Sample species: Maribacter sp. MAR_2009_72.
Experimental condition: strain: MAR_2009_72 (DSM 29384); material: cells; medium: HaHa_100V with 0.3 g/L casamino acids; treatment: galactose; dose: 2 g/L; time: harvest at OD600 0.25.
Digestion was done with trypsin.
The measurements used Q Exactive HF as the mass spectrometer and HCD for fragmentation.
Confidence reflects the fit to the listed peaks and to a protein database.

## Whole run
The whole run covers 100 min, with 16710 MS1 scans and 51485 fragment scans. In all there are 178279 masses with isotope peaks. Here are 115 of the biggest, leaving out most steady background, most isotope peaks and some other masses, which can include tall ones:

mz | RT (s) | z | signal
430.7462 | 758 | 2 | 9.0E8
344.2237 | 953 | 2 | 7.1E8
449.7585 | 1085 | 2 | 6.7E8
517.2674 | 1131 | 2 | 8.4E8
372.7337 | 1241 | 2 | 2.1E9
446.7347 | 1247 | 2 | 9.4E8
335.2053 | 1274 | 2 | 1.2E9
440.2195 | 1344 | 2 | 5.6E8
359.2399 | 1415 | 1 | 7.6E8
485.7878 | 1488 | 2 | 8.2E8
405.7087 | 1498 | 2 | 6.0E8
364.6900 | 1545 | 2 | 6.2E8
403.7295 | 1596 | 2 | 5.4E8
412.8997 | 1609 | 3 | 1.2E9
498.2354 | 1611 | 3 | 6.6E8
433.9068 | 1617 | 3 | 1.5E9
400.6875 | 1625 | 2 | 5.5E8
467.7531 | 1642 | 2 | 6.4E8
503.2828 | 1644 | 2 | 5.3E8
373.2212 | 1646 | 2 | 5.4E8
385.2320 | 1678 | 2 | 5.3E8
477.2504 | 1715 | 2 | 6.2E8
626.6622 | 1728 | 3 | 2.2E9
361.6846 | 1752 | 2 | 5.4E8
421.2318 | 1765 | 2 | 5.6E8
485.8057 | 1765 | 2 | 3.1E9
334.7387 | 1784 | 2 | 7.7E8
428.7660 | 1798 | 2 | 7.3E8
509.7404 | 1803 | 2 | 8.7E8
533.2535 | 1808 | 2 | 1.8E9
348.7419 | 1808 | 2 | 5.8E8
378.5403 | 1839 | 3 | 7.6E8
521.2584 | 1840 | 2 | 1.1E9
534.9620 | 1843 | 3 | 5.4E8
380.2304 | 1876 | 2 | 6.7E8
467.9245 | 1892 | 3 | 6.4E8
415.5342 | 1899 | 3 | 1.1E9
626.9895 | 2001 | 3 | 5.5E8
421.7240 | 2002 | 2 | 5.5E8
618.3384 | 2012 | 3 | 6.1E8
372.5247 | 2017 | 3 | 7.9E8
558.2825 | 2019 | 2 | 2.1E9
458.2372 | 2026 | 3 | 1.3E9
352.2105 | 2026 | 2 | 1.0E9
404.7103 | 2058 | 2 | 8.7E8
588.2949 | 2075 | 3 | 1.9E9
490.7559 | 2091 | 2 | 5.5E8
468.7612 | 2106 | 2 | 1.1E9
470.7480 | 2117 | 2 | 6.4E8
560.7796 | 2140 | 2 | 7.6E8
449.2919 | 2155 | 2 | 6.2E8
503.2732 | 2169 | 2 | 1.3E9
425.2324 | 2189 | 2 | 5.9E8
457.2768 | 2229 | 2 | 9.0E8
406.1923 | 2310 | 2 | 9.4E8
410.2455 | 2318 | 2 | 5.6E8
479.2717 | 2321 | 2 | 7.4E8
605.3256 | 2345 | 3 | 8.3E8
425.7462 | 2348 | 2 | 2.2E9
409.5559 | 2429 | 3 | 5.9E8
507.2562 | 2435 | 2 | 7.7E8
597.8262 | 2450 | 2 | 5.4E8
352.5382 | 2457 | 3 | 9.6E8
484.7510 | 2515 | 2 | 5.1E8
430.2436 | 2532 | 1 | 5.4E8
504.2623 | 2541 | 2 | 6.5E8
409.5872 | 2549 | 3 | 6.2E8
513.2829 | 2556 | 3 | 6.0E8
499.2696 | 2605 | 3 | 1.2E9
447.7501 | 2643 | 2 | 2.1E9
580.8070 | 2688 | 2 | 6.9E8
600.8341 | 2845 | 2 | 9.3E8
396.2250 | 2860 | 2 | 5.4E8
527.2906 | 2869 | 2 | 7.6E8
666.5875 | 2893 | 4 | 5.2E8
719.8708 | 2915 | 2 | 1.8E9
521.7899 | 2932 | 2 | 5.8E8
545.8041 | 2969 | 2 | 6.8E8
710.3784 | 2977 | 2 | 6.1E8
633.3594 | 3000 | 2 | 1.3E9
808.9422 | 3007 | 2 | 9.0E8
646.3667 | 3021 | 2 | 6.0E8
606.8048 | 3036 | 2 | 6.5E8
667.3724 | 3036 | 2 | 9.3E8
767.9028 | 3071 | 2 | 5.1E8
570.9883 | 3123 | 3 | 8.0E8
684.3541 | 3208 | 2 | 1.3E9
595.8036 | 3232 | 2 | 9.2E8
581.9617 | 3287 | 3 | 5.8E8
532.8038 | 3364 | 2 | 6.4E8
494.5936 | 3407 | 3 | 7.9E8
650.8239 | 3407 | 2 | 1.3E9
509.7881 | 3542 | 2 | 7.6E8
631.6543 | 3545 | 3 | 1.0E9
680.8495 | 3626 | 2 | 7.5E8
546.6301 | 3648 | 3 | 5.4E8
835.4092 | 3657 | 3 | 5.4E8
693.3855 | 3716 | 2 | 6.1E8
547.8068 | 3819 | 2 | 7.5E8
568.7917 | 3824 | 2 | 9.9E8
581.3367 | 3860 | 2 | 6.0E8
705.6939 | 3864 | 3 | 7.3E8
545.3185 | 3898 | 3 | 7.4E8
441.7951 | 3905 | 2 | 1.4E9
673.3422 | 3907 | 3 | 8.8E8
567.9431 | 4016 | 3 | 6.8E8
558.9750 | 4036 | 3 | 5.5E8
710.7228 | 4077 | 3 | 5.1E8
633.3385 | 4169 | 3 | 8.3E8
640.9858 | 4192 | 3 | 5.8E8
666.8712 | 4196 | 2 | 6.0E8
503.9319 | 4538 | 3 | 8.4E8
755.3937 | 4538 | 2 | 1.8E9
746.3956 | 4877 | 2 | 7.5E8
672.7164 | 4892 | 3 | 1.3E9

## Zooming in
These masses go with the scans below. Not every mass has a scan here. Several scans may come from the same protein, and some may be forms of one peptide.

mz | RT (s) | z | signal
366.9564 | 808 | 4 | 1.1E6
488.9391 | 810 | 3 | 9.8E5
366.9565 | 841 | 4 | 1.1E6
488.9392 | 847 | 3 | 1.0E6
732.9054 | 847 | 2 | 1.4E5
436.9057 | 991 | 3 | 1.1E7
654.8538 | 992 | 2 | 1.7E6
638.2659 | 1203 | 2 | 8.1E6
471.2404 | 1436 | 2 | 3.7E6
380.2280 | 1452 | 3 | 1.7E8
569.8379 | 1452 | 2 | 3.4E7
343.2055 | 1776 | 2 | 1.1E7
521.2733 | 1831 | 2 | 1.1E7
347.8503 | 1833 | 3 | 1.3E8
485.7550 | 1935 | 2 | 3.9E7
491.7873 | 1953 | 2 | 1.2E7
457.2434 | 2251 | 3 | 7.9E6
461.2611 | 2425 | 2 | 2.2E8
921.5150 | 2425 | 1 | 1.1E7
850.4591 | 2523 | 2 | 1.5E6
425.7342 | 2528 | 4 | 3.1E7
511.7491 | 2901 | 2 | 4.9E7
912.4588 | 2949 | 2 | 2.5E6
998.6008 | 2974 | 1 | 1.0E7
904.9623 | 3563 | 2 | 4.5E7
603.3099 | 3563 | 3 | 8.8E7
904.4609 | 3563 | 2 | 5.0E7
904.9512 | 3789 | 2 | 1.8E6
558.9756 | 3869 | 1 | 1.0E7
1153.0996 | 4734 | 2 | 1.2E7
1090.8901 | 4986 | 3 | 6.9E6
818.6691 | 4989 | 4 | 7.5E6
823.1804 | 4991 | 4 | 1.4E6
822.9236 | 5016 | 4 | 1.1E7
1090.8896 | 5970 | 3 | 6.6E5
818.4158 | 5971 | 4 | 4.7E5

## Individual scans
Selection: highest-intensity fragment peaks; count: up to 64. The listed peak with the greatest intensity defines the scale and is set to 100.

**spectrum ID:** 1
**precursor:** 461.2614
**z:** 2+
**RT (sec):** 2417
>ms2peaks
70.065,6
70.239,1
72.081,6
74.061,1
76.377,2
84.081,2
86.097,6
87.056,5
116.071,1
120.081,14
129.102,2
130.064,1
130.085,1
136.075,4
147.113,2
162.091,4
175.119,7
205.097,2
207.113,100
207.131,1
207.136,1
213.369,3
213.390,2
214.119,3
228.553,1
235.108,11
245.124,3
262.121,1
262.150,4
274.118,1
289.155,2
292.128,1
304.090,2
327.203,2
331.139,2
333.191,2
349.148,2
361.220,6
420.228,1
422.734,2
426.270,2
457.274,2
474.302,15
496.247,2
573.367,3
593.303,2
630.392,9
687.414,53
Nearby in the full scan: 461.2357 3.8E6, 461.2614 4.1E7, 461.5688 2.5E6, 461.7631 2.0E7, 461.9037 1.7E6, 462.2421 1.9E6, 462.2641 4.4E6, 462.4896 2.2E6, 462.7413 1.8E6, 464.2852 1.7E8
Peak labels:
72.081,Imm-V
86.097,Imm-L/I
120.081,Imm-F
175.119,y1
205.097,internal FG
207.113,a2
214.119,internal GGV
235.108,b2
245.124,y2-NH3
262.150,y2
274.118,b3-H2O
292.128,b3
327.203,internal GGVL
331.139,b4-H2O
349.148,b4
361.220,y3
457.274,y4-NH3
474.302,y4
573.367,y5
630.392,y6
687.414,y7
Putative peptide: SFGGVLVSR (near certain)

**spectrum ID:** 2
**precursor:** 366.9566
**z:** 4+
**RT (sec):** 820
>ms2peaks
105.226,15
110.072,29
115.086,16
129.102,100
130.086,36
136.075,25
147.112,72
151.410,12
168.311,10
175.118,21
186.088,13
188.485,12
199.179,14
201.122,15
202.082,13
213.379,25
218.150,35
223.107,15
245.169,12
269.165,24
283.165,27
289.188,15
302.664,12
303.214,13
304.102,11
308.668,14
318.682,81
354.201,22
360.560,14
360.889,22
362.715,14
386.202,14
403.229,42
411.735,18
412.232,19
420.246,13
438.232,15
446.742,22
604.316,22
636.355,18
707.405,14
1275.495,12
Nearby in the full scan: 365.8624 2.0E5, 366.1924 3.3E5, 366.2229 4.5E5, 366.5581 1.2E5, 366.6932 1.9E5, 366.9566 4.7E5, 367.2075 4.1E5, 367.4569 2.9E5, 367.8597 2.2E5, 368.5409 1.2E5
Peak labels:
110.072,Imm-H
129.102,y1-H2O
130.086,y1-NH3
147.112,y1
186.088,internal QG
201.122,y2-NH3
218.150,y2
283.165,b5^2
289.188,y3
318.682,b6^2
354.201,b7^2
386.202,y4-NH3
403.229,y4
438.232,b9-NH3^2
446.742,b9^2
636.355,b6
707.405,b7
Putative peptide: RAHSIAAQGGINAAK (near certain)

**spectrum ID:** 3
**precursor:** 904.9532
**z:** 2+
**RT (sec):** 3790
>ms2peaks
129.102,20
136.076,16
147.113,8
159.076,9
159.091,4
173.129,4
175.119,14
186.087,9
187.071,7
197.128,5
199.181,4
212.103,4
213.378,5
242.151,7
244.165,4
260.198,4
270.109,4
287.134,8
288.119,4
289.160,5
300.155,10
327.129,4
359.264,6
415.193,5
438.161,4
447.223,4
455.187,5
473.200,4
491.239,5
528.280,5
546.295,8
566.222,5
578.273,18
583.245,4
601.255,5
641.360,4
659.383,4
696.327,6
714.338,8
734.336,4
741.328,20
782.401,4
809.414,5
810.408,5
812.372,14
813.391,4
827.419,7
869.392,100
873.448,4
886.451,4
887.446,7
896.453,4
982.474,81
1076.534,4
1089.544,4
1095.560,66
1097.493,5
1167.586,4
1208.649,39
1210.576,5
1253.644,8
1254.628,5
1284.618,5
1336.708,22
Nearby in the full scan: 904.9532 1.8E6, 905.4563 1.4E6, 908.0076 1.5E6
Peak labels:
136.076,Imm-Y
159.076,a2
175.119,y1
186.087,internal GQ
187.071,b2
242.151,internal QL
270.109,b3-H2O
287.134,internal TGQ
288.119,b3
289.160,y2
327.129,b4-H2O
415.193,internal TGQQ
455.187,b5-H2O
473.200,b5
491.239,y4
578.273,y5
583.245,b6-H2O
601.255,b6
696.327,b7-H2O
714.338,b7
741.328,y6
809.414,b8-H2O
810.408,b8-NH3
812.372,y7
827.419,b8
869.392,y8
896.453,p-NH3^2
982.474,y9
1095.560,y10
1208.649,y11
1336.708,y12
Putative peptide: GQ[+0.9840]TGQQLLLGAYSAMNR (very likely)

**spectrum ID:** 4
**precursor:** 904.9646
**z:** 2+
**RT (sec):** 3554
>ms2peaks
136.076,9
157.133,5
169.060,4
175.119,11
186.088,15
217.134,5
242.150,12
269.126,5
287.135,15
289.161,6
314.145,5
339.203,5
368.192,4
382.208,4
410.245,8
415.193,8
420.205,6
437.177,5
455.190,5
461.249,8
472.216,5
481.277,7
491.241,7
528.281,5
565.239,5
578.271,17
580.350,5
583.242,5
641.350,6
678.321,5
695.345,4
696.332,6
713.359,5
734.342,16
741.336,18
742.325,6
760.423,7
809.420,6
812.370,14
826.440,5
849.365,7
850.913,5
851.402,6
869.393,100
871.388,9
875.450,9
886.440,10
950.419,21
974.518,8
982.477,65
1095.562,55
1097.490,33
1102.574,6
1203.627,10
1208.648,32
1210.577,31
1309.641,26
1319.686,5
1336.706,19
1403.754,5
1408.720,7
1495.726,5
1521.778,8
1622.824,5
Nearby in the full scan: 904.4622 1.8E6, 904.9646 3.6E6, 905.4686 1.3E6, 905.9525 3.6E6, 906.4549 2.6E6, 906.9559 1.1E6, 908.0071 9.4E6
Peak labels:
136.076,Imm-Y
169.060,b2-NH3
175.119,y1
186.088,b2
242.150,internal QL
269.126,b3-H2O
287.135,b3
289.161,y2
314.145,internal GQQ
415.193,internal QTGQ
420.205,y3
455.190,b5-NH3
472.216,b5
491.241,y4
578.271,y5
583.242,b6-NH3
695.345,b7-H2O
696.332,b7-NH3
713.359,b7
741.336,y6
809.420,b8-NH3
812.370,y7
826.440,b8
869.393,y8
982.477,y9
1095.562,y10
1208.648,y11
1319.686,y12-NH3
1336.706,y12
1521.778,y14
1622.824,y15
Putative peptide: GQTGQQLLLGAYSAMNR via the M+1 peak (near certain)

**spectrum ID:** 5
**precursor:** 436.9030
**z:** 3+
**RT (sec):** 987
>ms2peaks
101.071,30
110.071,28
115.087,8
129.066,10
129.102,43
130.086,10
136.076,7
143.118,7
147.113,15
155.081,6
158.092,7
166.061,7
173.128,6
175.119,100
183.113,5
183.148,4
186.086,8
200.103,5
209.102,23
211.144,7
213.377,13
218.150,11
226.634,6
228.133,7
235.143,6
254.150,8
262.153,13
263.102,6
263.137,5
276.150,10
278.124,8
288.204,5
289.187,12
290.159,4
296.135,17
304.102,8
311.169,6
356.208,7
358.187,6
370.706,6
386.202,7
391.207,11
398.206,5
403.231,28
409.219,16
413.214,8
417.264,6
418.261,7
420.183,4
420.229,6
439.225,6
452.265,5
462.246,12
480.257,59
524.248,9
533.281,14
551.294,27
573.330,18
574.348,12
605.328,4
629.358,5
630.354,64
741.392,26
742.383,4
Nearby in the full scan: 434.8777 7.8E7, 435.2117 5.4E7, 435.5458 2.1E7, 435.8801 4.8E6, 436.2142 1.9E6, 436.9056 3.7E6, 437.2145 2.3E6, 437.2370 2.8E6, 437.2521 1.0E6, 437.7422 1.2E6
Against scan 2, the neutral mass is about 156.11 Da lighter. The peaks in common include that scan's y1, y2, y3 and y4. Moved by the same mass, divided by the ion's charge: scan 2's b6 to 480.257 (b5 here), b7 to 551.294 (b6 here), b7^2 to 276.150 (b6^2 here).
Peak labels:
101.071,Imm-Q
110.071,Imm-H
129.102,y1-H2O
130.086,y1-NH3
147.113,y1
158.092,internal QG-CO
186.086,internal QG
200.103,internal AQ
209.102,b2
218.150,y2
228.133,internal IN
276.150,b6^2
278.124,b3-H2O
289.187,y3
296.135,b3
386.202,y4-NH3
391.207,b4-H2O
403.231,y4
409.219,b4
462.246,b5-H2O
480.257,b5
533.281,b6-H2O
551.294,b6
573.330,y6
630.354,y7
741.392,y8-NH3
Putative peptide: AHSIAAQGGINAAK (very likely)

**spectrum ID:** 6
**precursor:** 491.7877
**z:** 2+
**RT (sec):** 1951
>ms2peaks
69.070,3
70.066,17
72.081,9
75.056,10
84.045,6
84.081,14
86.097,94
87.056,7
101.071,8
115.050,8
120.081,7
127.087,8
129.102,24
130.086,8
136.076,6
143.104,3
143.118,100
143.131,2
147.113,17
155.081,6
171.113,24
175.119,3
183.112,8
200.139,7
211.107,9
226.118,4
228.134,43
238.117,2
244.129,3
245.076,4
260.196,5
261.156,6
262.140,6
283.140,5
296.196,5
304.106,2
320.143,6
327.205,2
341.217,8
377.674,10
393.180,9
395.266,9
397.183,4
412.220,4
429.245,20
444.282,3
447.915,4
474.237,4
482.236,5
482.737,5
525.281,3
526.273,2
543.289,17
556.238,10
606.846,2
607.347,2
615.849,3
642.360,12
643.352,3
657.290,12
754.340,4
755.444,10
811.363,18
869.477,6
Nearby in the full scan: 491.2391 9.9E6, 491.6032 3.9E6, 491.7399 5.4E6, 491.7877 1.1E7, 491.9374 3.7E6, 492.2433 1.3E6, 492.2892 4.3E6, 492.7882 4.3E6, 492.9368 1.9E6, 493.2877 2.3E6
Peak labels:
70.066,Imm-P
72.081,Imm-V
84.081,Imm-K-NH3
86.097,Imm-L/I
87.056,Imm-N
129.102,y1-H2O
130.086,y1-NH3
147.113,y1
200.139,a2
211.107,b2-NH3
228.134,b2
244.129,y2-NH3
261.156,y2
283.140,internal NPA
327.205,internal NLV
341.217,b3
397.183,internal NPAN
412.220,y4-NH3
429.245,y4
543.289,y5
642.360,y6
755.444,y7
869.477,y8
Putative peptide: INLVNPANK (near certain)
Likely also present: GIGPTYMDK [z=2] - b2 171.113, y2 262.140, y3 393.180, y5 657.290, y6 754.340, y7 811.363

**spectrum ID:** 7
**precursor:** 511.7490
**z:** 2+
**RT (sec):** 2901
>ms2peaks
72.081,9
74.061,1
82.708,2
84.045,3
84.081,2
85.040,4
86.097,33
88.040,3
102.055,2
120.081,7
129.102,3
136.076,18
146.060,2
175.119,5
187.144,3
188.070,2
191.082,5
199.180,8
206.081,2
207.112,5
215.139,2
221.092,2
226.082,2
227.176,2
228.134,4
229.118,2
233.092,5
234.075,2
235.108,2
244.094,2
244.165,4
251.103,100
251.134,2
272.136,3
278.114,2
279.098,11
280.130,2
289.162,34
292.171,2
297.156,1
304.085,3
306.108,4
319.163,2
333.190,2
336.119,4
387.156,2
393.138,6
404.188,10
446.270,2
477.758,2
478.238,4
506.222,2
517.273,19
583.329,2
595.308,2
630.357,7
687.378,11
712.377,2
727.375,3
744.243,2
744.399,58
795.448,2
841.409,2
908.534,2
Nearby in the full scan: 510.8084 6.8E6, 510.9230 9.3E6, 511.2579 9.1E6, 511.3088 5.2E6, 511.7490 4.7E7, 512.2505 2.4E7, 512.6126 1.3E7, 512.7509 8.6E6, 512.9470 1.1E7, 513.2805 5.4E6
Peak labels:
86.097,Imm-L/I
88.040,a1
136.076,Imm-Y
175.119,y1
199.180,internal LL-CO
221.092,internal YG
227.176,internal LL
228.134,internal GGL
229.118,internal LD
251.103,a2
272.136,y2-NH3
278.114,internal YGG
279.098,b2
289.162,y2
336.119,b3
393.138,b4
404.188,y3
506.222,b5
517.273,y4
630.357,y5
687.378,y6
727.375,y7-NH3
744.399,y7
Putative peptide: DYGGLLDNR (near certain)

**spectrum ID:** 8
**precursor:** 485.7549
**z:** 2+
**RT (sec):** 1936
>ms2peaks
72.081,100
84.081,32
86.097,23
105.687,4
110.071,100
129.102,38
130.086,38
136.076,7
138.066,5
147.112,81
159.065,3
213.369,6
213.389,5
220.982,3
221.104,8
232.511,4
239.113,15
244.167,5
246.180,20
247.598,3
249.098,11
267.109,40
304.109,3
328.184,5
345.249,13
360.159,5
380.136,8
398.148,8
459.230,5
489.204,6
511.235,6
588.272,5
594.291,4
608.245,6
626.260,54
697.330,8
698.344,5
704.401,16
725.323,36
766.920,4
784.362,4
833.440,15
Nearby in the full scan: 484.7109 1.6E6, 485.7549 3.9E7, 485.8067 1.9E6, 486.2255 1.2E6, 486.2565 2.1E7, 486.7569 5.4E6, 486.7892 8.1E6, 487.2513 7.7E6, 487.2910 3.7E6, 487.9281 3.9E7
Peak labels:
72.081,Imm-V
84.081,Imm-K-NH3
86.097,Imm-L/I
110.071,Imm-H
129.102,y1-H2O
130.086,y1-NH3
147.112,y1
239.113,a2
246.180,y2
249.098,b2-H2O
267.109,b2
328.184,internal LDV
345.249,y3
360.159,internal MLD
380.136,b3-H2O
398.148,b3
459.230,internal MLDV
489.204,internal EMLD
511.235,b4
608.245,b5-H2O
626.260,b5
697.330,a6
704.401,y6
725.323,b6
833.440,y7
Putative peptide: HEMLDVVK (near certain)

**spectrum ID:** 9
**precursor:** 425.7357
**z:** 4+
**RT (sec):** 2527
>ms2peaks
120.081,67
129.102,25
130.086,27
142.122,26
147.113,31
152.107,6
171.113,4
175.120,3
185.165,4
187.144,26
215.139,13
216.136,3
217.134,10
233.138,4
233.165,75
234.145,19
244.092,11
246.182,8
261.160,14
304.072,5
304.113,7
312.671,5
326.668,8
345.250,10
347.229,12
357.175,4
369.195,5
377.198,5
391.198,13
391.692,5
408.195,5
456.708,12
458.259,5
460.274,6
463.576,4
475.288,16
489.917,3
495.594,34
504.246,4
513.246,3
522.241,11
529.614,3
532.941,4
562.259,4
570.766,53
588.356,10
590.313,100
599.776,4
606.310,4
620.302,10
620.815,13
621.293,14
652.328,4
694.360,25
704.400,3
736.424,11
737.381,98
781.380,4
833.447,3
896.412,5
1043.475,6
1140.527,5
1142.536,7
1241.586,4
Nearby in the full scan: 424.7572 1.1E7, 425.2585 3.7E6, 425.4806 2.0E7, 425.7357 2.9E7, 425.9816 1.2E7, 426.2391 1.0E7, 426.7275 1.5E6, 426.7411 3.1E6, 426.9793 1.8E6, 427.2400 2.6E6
Peak labels:
120.081,Imm-F
129.102,y1-H2O
130.086,y1-NH3
147.113,y1
187.144,a2
215.139,b2
246.182,y2
345.250,y3
460.274,y4
495.594,y12^3
652.328,internal PFNRH
694.360,y11^2
704.400,y6
833.447,y7
Putative peptide: ITPFNRHEMLDVVK via the M+1 peak (very likely)

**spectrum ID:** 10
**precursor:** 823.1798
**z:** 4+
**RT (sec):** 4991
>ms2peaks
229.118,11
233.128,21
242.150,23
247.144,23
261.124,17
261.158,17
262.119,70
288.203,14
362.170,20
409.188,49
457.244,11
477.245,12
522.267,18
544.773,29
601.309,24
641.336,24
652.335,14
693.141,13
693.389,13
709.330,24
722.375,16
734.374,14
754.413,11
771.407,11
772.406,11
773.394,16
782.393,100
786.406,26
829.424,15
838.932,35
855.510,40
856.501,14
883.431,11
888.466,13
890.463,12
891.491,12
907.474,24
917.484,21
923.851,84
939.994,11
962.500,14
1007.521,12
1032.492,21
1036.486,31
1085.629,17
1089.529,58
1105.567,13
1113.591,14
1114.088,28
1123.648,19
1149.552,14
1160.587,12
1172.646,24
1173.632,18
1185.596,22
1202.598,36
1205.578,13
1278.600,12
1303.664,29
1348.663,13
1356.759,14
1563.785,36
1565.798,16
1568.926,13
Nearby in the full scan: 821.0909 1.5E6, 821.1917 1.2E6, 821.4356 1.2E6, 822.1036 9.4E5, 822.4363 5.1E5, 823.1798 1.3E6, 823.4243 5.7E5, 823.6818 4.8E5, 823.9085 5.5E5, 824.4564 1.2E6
Peak labels: none made
Putative peptide: unassigned

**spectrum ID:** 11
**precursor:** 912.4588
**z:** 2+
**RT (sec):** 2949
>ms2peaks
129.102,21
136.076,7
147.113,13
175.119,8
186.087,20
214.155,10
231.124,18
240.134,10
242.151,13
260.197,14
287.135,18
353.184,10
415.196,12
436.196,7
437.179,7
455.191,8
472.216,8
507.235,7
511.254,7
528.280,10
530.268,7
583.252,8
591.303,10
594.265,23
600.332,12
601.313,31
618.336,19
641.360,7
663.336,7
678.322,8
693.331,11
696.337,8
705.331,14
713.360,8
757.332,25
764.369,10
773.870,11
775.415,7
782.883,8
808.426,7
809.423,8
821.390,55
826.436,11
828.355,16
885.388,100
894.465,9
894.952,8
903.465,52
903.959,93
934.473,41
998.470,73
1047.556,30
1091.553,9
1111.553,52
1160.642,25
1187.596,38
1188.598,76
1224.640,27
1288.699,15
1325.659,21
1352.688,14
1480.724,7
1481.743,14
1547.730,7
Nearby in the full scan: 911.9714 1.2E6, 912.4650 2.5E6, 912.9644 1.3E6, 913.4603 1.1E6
Peak labels:
136.076,Imm-Y
175.119,y1
186.087,b2
214.155,internal QL-CO
242.151,internal QL
287.135,b3
415.196,internal QTGQ
436.196,y3
455.191,b5-NH3
472.216,b5
507.235,y4
530.268,y5-CH4SO
583.252,b6-NH3
594.265,y5
693.331,y6-CH4SO
696.337,b7-NH3
713.360,b7
757.332,y6
764.369,y7-CH4SO
808.426,b8-H2O
809.423,b8-NH3
821.390,y8-CH4SO
826.436,b8
885.388,y8
934.473,y9-CH4SO
998.470,y9
1047.556,y10-CH4SO
1111.553,y10
1160.642,y11-CH4SO
1224.640,y11
1288.699,y12-CH4SO
1352.688,y12
Putative peptide: GQTGQQLLLGAYSAM[+15.9949]NR (near certain)

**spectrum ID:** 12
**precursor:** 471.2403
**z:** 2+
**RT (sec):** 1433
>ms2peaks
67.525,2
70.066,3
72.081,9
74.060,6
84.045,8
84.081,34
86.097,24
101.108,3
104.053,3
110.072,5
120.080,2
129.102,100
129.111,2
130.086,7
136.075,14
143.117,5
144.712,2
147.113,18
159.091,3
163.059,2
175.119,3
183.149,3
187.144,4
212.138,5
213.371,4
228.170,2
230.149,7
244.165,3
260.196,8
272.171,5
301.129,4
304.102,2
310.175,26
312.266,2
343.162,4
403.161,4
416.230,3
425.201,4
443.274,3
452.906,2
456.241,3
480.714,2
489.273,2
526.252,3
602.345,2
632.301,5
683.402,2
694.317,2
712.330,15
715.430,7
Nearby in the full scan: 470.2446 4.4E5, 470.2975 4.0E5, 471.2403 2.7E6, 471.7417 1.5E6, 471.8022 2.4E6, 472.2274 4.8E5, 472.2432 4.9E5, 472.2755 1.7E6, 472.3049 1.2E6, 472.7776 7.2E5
Peak labels:
74.060,a1
84.081,Imm-K-NH3
101.108,Imm-K
129.102,y1-H2O
130.086,y1-NH3
136.075,Imm-Y
147.113,y1
159.091,Imm-W
212.138,b2-H2O
230.149,b2
310.175,y2
403.161,internal WTD
416.230,b3
425.201,y3
526.252,y4
632.301,b5
694.317,y5-H2O
712.330,y5
Putative peptide: TKWTDYK (near certain)

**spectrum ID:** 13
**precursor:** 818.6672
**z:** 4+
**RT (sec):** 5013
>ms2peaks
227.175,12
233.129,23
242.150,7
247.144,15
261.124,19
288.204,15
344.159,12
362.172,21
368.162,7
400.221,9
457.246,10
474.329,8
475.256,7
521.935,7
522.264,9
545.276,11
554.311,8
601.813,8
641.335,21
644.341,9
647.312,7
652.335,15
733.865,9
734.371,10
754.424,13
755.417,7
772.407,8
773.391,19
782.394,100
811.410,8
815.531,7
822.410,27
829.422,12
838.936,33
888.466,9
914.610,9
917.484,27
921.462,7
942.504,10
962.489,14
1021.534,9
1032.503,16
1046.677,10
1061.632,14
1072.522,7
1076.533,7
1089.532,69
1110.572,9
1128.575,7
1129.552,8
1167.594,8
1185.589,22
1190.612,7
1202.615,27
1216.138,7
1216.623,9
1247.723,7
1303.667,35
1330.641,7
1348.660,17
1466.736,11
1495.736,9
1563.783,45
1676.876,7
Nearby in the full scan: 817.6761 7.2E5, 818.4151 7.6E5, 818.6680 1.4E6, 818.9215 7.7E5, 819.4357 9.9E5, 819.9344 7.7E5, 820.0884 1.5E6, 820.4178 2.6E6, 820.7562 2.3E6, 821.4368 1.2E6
Peak labels:
233.129,internal PY-CO
242.150,b3
247.144,internal FV
261.124,internal PY
288.204,y2
344.159,internal PYT-H2O
362.172,internal PYT
368.162,internal GYF
400.221,b5
475.256,internal LPYT
521.935,y13^3
522.264,y13^3+i
545.276,y9^2
554.311,y4
601.813,y10^2
641.335,y5
644.341,b7
652.335,y11^2
733.865,y12^2
734.371,y12^2+i
754.424,y6
772.407,b8
773.391,y13-H2O^2
782.394,y13^2
811.410,b9-H2O
829.422,b9
838.936,y14^2
888.466,y15^2
917.484,y7
942.504,b10
1032.503,y8
1072.522,y9-NH3
1089.532,y9
1110.572,b12-H2O
1128.575,b12
1129.552,y19^2
1167.594,b13-H2O
1185.589,b13
1202.615,y10
1303.667,y11
1330.641,b14-H2O
1348.660,b14
1466.736,y12
1495.736,b15
1563.783,y13
1676.876,y14
Putative peptide: LGASALMQGLADGYFVLPYTIGDYLSHEIR via the M+1 peak (near certain)

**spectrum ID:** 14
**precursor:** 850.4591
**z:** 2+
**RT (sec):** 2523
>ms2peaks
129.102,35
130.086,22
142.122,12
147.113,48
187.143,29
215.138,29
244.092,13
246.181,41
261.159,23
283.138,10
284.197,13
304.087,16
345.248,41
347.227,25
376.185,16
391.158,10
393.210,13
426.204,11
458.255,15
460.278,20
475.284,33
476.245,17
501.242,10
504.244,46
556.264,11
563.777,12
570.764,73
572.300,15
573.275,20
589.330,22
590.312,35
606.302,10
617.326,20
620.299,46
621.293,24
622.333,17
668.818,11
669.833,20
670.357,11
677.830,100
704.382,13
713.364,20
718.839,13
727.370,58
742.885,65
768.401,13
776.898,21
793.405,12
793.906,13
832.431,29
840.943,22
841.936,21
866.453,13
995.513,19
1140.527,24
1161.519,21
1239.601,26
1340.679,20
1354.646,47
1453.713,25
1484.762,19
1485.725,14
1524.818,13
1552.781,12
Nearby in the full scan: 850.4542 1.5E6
Peak labels:
129.102,y1-H2O
130.086,y1-NH3
147.113,y1
187.143,a2
215.138,b2
246.181,y2
284.197,a3
345.248,y3
460.278,y4
563.777,b9^2
668.818,b11-H2O^2
677.830,b11^2
718.839,b12-NH3^2
727.370,b12^2
742.885,y12^2
768.401,b13-NH3^2
776.898,b13^2
793.405,y13^2
793.906,y13^2+i
840.943,p-H2O^2
866.453,b7
995.513,b8
1354.646,b11
1453.713,b12
1484.762,y12
1552.781,b13
Putative peptide: ITPFNRHEMLDVVK via the M+1 peak (near certain)

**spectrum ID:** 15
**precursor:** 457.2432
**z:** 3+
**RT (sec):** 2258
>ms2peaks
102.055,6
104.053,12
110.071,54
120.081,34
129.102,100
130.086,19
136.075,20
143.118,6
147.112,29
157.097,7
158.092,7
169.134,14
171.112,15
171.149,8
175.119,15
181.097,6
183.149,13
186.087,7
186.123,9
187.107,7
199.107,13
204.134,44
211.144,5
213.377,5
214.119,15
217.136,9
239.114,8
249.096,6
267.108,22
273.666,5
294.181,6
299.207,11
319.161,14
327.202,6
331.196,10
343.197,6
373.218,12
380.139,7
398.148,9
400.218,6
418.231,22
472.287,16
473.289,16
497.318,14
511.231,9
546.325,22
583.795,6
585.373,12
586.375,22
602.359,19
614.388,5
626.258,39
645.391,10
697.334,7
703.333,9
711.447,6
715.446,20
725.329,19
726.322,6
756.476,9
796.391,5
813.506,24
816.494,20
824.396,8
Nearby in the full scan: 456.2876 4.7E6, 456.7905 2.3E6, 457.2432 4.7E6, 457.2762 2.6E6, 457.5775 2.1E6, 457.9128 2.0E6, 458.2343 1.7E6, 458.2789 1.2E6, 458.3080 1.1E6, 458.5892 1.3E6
Against scan 8, the neutral mass is about 399.21 Da heavier. Recurring here: that scan's b2, b3, b4, b5, b6 and y1. Shifted by that mass: scan 8's y2 to 645.391 (y6 here).
Peak labels:
102.055,Imm-E
104.053,Imm-M
110.071,Imm-H
129.102,y1-H2O
130.086,y1-NH3
147.112,y1
186.123,y2-H2O
187.107,y2-NH3
204.134,y2
239.114,a2
249.096,b2-H2O
267.108,b2
273.666,y5^2
319.161,y3
343.197,internal KVD
380.139,b3-H2O
398.148,b3
400.218,y4-H2O
418.231,y4
511.231,b4
546.325,y5
583.795,b10^2
626.258,b5
645.391,y6
697.334,a6
725.329,b6
824.396,b7
Putative peptide: HEMLDVVKVDGK (near certain)

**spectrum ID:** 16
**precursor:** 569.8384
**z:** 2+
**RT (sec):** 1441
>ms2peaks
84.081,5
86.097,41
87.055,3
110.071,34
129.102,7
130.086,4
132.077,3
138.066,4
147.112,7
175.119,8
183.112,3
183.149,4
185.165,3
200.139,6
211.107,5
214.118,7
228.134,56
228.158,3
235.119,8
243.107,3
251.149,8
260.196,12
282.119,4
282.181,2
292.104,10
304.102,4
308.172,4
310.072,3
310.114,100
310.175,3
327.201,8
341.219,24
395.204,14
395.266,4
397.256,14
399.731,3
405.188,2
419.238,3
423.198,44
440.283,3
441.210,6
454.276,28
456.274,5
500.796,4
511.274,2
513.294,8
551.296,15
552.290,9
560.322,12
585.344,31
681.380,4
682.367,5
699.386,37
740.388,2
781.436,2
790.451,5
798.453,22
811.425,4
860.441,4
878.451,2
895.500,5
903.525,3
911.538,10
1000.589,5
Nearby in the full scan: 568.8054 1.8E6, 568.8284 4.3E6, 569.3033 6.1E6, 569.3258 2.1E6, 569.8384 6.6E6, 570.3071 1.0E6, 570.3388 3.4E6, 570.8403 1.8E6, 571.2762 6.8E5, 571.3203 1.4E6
Relative to scan 6, this peptide measures about 156.10 Da heavier. Shared peaks include scan 6's b2 and b3. Moved by the same mass: scan 6's y4 to 585.344 (y5 here), y5 to 699.386 (y6 here), y6 to 798.453 (y7 here), y7 to 911.538 (y8 here).
Peak labels:
84.081,Imm-K-NH3
86.097,Imm-L/I
87.055,Imm-N
175.119,y1
200.139,a2
211.107,b2-NH3
228.134,b2
327.201,internal NLV
341.219,b3
399.731,y7^2
440.283,b4
456.274,y8^2
513.294,y9^2
585.344,y5
682.367,y6-NH3
699.386,y6
781.436,y7-NH3
798.453,y7
911.538,y8
Putative peptide: INLVNPANKR (near certain)

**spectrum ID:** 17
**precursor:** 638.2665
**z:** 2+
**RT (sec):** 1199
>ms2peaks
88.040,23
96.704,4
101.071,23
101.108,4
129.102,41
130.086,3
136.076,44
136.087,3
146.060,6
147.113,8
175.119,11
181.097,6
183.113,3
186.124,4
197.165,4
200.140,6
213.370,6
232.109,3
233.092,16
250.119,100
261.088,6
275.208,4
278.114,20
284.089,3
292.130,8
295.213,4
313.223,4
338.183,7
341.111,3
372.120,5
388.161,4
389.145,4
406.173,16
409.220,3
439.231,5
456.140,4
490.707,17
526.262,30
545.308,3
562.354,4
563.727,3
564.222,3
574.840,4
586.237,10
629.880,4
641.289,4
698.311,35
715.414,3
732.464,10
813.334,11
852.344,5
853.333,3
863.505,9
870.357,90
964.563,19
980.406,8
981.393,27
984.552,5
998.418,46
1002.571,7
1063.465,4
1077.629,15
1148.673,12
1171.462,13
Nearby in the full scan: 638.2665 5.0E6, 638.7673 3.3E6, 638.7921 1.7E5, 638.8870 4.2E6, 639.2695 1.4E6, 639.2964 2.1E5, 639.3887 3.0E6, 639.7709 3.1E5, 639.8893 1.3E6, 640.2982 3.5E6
Peak labels:
88.040,Imm-D
101.071,Imm-Q
136.076,Imm-Y
175.119,y1
250.119,a2
261.088,b2-NH3
278.114,b2
292.130,internal YQ
338.183,y2
388.161,b3-H2O
389.145,b3-NH3
406.173,b3
439.231,y3
490.707,y9-H2O^2
526.262,y4
641.289,y5
698.311,y6
813.334,y7
852.344,y8-H2O
853.333,y8-NH3
870.357,y8
980.406,y9-H2O
981.393,y9-NH3
998.418,y9
Putative peptide: NYQGDGDSTYR (near certain)
Likely also present: KAITMGISTVKK [z=2] - y1 147.113, b2 200.140, y2 275.208, b3 313.223, b5 545.308, y5 562.354, b7 715.414, y7 732.464, y8 863.505, b10 1002.571, y10 1077.629, y11 1148.673

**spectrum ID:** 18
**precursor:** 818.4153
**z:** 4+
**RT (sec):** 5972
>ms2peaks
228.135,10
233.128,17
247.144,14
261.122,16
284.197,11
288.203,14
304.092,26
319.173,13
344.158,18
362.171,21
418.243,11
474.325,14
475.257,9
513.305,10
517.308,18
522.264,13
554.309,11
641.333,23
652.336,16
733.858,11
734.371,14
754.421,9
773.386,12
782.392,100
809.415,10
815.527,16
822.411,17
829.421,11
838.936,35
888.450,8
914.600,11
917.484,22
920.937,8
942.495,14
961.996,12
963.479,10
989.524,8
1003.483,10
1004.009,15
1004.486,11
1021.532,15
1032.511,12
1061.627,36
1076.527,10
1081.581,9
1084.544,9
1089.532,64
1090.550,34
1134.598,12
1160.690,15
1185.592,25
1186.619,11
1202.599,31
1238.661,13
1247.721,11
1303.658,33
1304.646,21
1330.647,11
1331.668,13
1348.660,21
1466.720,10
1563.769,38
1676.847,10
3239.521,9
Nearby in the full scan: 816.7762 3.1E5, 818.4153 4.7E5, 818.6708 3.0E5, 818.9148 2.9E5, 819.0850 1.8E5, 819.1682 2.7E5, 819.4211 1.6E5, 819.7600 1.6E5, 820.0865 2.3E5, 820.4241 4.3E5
Peak labels:
233.128,internal PY-CO
247.144,internal FV
261.122,internal PY
288.203,y2
344.158,internal PYT-H2O
362.171,internal PYT
475.257,internal LPYT
513.305,b6
554.309,y4
641.333,y5
652.336,y11^2
733.858,y12^2
754.421,y6
773.386,y13-H2O^2
782.392,y13^2
829.421,b9
838.936,y14^2
917.484,y7
942.495,b10
961.996,y16^2
1032.511,y8
1089.532,y9
1185.592,b13
1202.599,y10
1303.658,y11
1330.647,b14-H2O
1348.660,b14
1466.720,y12
1563.769,y13
1676.847,y14
Putative peptide: LGASALMQGLADGYFVLPYTIGDYLSHEIR (near certain)

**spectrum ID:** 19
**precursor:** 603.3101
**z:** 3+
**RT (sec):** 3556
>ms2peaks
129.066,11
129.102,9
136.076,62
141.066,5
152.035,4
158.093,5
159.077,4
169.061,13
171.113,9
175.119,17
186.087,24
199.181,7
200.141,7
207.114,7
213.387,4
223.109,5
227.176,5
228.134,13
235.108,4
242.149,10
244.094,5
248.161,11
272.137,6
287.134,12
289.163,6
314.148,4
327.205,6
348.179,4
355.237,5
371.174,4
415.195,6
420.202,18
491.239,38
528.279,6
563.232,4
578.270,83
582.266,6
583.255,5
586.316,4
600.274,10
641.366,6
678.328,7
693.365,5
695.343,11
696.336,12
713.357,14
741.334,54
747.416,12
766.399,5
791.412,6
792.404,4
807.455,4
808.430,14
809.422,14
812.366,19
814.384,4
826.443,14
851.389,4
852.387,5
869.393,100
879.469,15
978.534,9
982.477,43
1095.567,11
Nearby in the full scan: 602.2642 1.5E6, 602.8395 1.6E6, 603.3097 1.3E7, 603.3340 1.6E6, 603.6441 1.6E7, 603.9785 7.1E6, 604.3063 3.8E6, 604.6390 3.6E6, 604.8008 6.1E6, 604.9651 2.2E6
Relative to scan 3, this peptide measures about 0.98 Da lighter. Recurring here: that scan's y2, y4, y5, y6, y7, y8, y9 and y10. Shifted by that mass: scan 3's b2 to 186.087, b3 to 287.134, b6 to 600.274, b7 to 713.357, b8 to 826.443.
Peak labels:
129.066,internal GA
136.076,Imm-Y
141.066,internal TG-H2O
158.093,a2
159.077,internal TG
169.061,b2-NH3
171.113,internal LG
175.119,y1
186.087,b2
199.181,internal LL-CO
207.114,internal AY-CO
227.176,internal LL
235.108,internal AY
242.149,internal QL
272.137,y2-NH3
287.134,b3
289.163,y2
314.148,internal GQQ
355.237,internal QLL
371.174,y6^2
415.195,internal QTGQ
420.202,y3
491.239,y4
578.270,y5
582.266,b6-H2O
600.274,b6
695.343,b7-H2O
696.336,b7-NH3
713.357,b7
741.334,y6
808.430,b8-H2O
809.422,b8-NH3
812.366,y7
826.443,b8
851.389,y8-H2O
869.393,y8
978.534,b10-H2O
982.477,y9
1095.567,y10
Putative peptide: GQTGQQLLLGAYSAMNR (near certain)

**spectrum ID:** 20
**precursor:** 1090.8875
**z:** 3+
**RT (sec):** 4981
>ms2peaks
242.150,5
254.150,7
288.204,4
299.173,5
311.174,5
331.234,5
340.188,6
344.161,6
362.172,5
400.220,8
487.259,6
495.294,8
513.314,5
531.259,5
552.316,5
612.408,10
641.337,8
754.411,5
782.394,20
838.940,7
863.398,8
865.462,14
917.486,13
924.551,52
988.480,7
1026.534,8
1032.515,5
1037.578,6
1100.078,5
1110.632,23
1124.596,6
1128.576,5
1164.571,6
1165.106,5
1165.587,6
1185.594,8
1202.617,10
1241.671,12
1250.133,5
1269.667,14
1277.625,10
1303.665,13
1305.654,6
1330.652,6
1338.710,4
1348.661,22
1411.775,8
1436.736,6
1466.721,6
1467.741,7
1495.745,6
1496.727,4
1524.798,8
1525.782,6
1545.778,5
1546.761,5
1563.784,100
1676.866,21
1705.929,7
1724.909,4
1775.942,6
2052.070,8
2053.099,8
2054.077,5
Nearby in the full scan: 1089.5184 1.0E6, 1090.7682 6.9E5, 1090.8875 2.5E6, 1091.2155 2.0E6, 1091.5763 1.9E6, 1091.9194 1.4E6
The same neutral mass as scan 18, in a different charge state, but 17 min earlier. Shared peaks include that scan's y8, y10, y11, y12, y13, y13^2, y14 and y14^2.
Peak labels:
242.150,b3
288.204,y2
299.173,internal QGL
311.174,b4-H2O
344.161,internal PYT-H2O
362.172,internal PYT
400.220,b5
495.294,b6-H2O
641.337,y5
782.394,y13^2
838.940,y14^2
917.486,y7
1032.515,y8
1128.576,b12
1185.594,b13
1202.617,y10
1250.133,y22^2
1303.665,y11
1305.654,y23-NH3^2
1330.652,b14-H2O
1348.661,b14
1466.721,y12
1545.778,y13-H2O
1546.761,y13-NH3
1563.784,y13
1676.866,y14
1775.942,y15
Putative peptide: LGASALMQGLADGYFVLPYTIGDYLSHEIR (near certain)

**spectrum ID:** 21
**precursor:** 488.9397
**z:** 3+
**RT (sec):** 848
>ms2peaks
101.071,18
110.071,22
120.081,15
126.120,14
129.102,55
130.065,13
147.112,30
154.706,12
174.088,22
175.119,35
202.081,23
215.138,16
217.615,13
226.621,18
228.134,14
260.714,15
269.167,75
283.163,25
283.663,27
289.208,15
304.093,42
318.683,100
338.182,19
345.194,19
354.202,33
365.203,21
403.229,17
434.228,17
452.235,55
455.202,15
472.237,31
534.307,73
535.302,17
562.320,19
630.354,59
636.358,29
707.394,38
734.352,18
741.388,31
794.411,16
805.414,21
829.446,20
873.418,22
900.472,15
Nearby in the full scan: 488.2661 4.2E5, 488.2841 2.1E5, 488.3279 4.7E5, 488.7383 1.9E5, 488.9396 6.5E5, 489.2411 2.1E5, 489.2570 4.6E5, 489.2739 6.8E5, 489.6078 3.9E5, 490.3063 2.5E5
The same neutral mass as scan 2, in a different charge state and at about the same time. The peaks in common include that scan's b5^2, b6, b6^2, b7, b7^2, y1 and y4.
Peak labels:
101.071,Imm-Q
110.071,Imm-H
129.102,y1-H2O
147.112,y1
217.615,b4-H2O^2
226.621,b4^2
228.134,internal IN
283.163,b5^2
318.683,b6^2
338.182,internal HSI
345.194,b7-H2O^2
354.202,b7^2
365.203,b3
403.229,y4
434.228,b4-H2O
452.235,b4
630.354,y7
636.358,b6
707.394,b7
741.388,y8-NH3
829.446,y9
Putative peptide: RAHSIAAQGGINAAK (near certain)

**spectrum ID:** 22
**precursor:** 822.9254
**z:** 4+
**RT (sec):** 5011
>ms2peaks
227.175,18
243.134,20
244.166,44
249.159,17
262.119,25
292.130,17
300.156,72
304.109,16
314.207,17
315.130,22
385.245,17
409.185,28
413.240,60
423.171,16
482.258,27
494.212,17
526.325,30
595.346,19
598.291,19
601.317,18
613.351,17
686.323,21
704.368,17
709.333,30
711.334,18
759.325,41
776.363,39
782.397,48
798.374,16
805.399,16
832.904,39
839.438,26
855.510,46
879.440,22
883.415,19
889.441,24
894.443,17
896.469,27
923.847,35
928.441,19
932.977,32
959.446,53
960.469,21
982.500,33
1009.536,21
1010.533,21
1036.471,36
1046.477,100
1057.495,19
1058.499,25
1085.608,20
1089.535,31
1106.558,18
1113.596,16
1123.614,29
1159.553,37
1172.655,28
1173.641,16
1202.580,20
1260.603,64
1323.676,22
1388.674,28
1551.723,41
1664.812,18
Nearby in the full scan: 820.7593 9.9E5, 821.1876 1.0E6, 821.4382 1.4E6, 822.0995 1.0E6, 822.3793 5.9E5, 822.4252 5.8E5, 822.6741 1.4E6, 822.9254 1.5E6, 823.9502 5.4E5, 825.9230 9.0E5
Peak labels:
782.397,y13^2
1089.535,y9
Putative peptide: LGASALM[+15.9949]QGLADGYFVLPYTIGDYLSHEIR via the M+2 peak (toss-up)

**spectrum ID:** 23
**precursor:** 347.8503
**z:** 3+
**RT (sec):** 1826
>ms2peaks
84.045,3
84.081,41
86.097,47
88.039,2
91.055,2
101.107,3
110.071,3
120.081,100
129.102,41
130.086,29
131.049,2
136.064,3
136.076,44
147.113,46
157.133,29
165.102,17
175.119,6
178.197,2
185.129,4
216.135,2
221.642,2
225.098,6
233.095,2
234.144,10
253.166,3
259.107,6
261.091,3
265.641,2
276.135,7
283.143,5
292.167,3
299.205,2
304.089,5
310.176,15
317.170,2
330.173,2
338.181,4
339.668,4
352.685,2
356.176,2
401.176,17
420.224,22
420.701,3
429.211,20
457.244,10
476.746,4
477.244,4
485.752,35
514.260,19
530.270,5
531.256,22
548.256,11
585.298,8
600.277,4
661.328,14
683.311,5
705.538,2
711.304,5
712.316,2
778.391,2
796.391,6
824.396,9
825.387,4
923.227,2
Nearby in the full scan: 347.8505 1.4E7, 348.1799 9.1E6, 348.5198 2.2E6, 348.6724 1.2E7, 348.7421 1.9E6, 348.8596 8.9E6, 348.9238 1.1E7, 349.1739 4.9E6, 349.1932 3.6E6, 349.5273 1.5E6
Peak labels:
84.045,Imm-E-H2O
84.081,Imm-K-NH3
86.097,Imm-L/I
88.039,Imm-D
101.107,Imm-K
120.081,Imm-F
129.102,y1-H2O
130.086,y1-NH3
136.076,Imm-Y
147.113,y1
157.133,a2
185.129,b2
292.167,y2-H2O
310.176,y2
401.176,internal RED
420.701,y6-NH3^2
429.211,y6^2
457.244,y3
476.746,y7-H2O^2
477.244,y7-NH3^2
485.752,y7^2
514.260,internal LRED
585.298,b5
Putative peptide: ALREDFYK (near certain)

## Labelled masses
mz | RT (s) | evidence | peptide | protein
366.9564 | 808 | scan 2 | RAHSIAAQGGINAAK | succinate dehydrogenase (A0A1H4LBE5)
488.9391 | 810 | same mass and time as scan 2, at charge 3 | RAHSIAAQGGINAAK | succinate dehydrogenase (A0A1H4LBE5)
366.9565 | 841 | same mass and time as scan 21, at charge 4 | RAHSIAAQGGINAAK | succinate dehydrogenase (A0A1H4LBE5)
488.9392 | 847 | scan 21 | RAHSIAAQGGINAAK | succinate dehydrogenase (A0A1H4LBE5)
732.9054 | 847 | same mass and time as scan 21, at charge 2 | RAHSIAAQGGINAAK | succinate dehydrogenase (A0A1H4LBE5)
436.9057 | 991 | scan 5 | AHSIAAQGGINAAK | succinate dehydrogenase (A0A1H4LBE5)
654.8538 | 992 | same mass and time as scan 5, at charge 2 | AHSIAAQGGINAAK | succinate dehydrogenase (A0A1H4LBE5)
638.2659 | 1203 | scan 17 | NYQGDGDSTYR | succinate dehydrogenase (A0A1H4LBE5)
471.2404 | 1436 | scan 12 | TKWTDYK | succinate dehydrogenase (A0A1H4LBE5)
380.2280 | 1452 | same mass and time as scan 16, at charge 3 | INLVNPANKR | a variant or close relative of succinate dehydrogenase (A0A1H4LBE5)
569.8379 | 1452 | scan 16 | INLVNPANKR | a variant or close relative of succinate dehydrogenase (A0A1H4LBE5)
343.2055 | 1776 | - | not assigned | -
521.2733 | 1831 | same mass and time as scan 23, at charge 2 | ALREDFYK | a variant or close relative of succinate dehydrogenase (A0A1H4LBE5)
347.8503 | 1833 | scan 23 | ALREDFYK | a variant or close relative of succinate dehydrogenase (A0A1H4LBE5)
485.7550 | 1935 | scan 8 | HEMLDVVK | succinate dehydrogenase (A0A1H4LBE5)
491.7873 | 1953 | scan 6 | INLVNPANK | a variant or close relative of succinate dehydrogenase (A0A1H4LBE5)
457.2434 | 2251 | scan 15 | HEMLDVVKVDGK | succinate dehydrogenase (A0A1H4LBE5)
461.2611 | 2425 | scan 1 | SFGGVLVSR | succinate dehydrogenase (A0A1H4LBE5)
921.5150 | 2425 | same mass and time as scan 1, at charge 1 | SFGGVLVSR | succinate dehydrogenase (A0A1H4LBE5)
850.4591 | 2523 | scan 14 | ITPFNRHEMLDVVK via the M+1 peak | succinate dehydrogenase (A0A1H4LBE5)
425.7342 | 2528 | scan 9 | ITPFNRHEMLDVVK via the M+1 peak | succinate dehydrogenase (A0A1H4LBE5)
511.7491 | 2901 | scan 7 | DYGGLLDNR | succinate dehydrogenase (A0A1H4LBE5)
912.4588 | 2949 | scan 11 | GQTGQQLLLGAYSAM[+15.9949]NR | succinate dehydrogenase (A0A1H4LBE5)
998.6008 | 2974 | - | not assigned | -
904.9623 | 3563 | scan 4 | GQTGQQLLLGAYSAMNR via the M+1 peak | succinate dehydrogenase (A0A1H4LBE5)
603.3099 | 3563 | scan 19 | GQTGQQLLLGAYSAMNR | succinate dehydrogenase (A0A1H4LBE5)
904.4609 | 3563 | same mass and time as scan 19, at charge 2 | GQTGQQLLLGAYSAMNR | succinate dehydrogenase (A0A1H4LBE5)
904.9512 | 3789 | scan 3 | GQ[+0.9840]TGQQLLLGAYSAMNR | succinate dehydrogenase (A0A1H4LBE5)
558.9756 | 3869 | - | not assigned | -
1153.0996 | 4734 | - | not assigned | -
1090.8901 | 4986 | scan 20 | LGASALMQGLADGYFVLPYTIGDYLSHEIR | a variant or close relative of succinate dehydrogenase (A0A1H4LBE5)
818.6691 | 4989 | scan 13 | LGASALMQGLADGYFVLPYTIGDYLSHEIR via the M+1 peak | a variant or close relative of succinate dehydrogenase (A0A1H4LBE5)
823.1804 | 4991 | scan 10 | not assigned | -
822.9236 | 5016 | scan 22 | LGASALM[+15.9949]QGLADGYFVLPYTIGDYLSHEIR via the M+2 peak (only a guess) | a variant or close relative of succinate dehydrogenase (A0A1H4LBE5), if the peptide is right
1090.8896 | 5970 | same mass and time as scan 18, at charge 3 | LGASALMQGLADGYFVLPYTIGDYLSHEIR | a variant or close relative of succinate dehydrogenase (A0A1H4LBE5)
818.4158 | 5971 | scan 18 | LGASALMQGLADGYFVLPYTIGDYLSHEIR | a variant or close relative of succinate dehydrogenase (A0A1H4LBE5)

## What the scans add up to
- Scans 1, 2, 3, 4, 5, 6, 7, 8, 9, 11, 12, 13, 14, 15, 16, 17, 18, 19, 20, 21 and 23: 14 peptides of succinate dehydrogenase (SAMN05192540_1253, A0A1H4LBE5, Maribacter dokdonensis) or of its close relatives. Scan 22 may belong here too.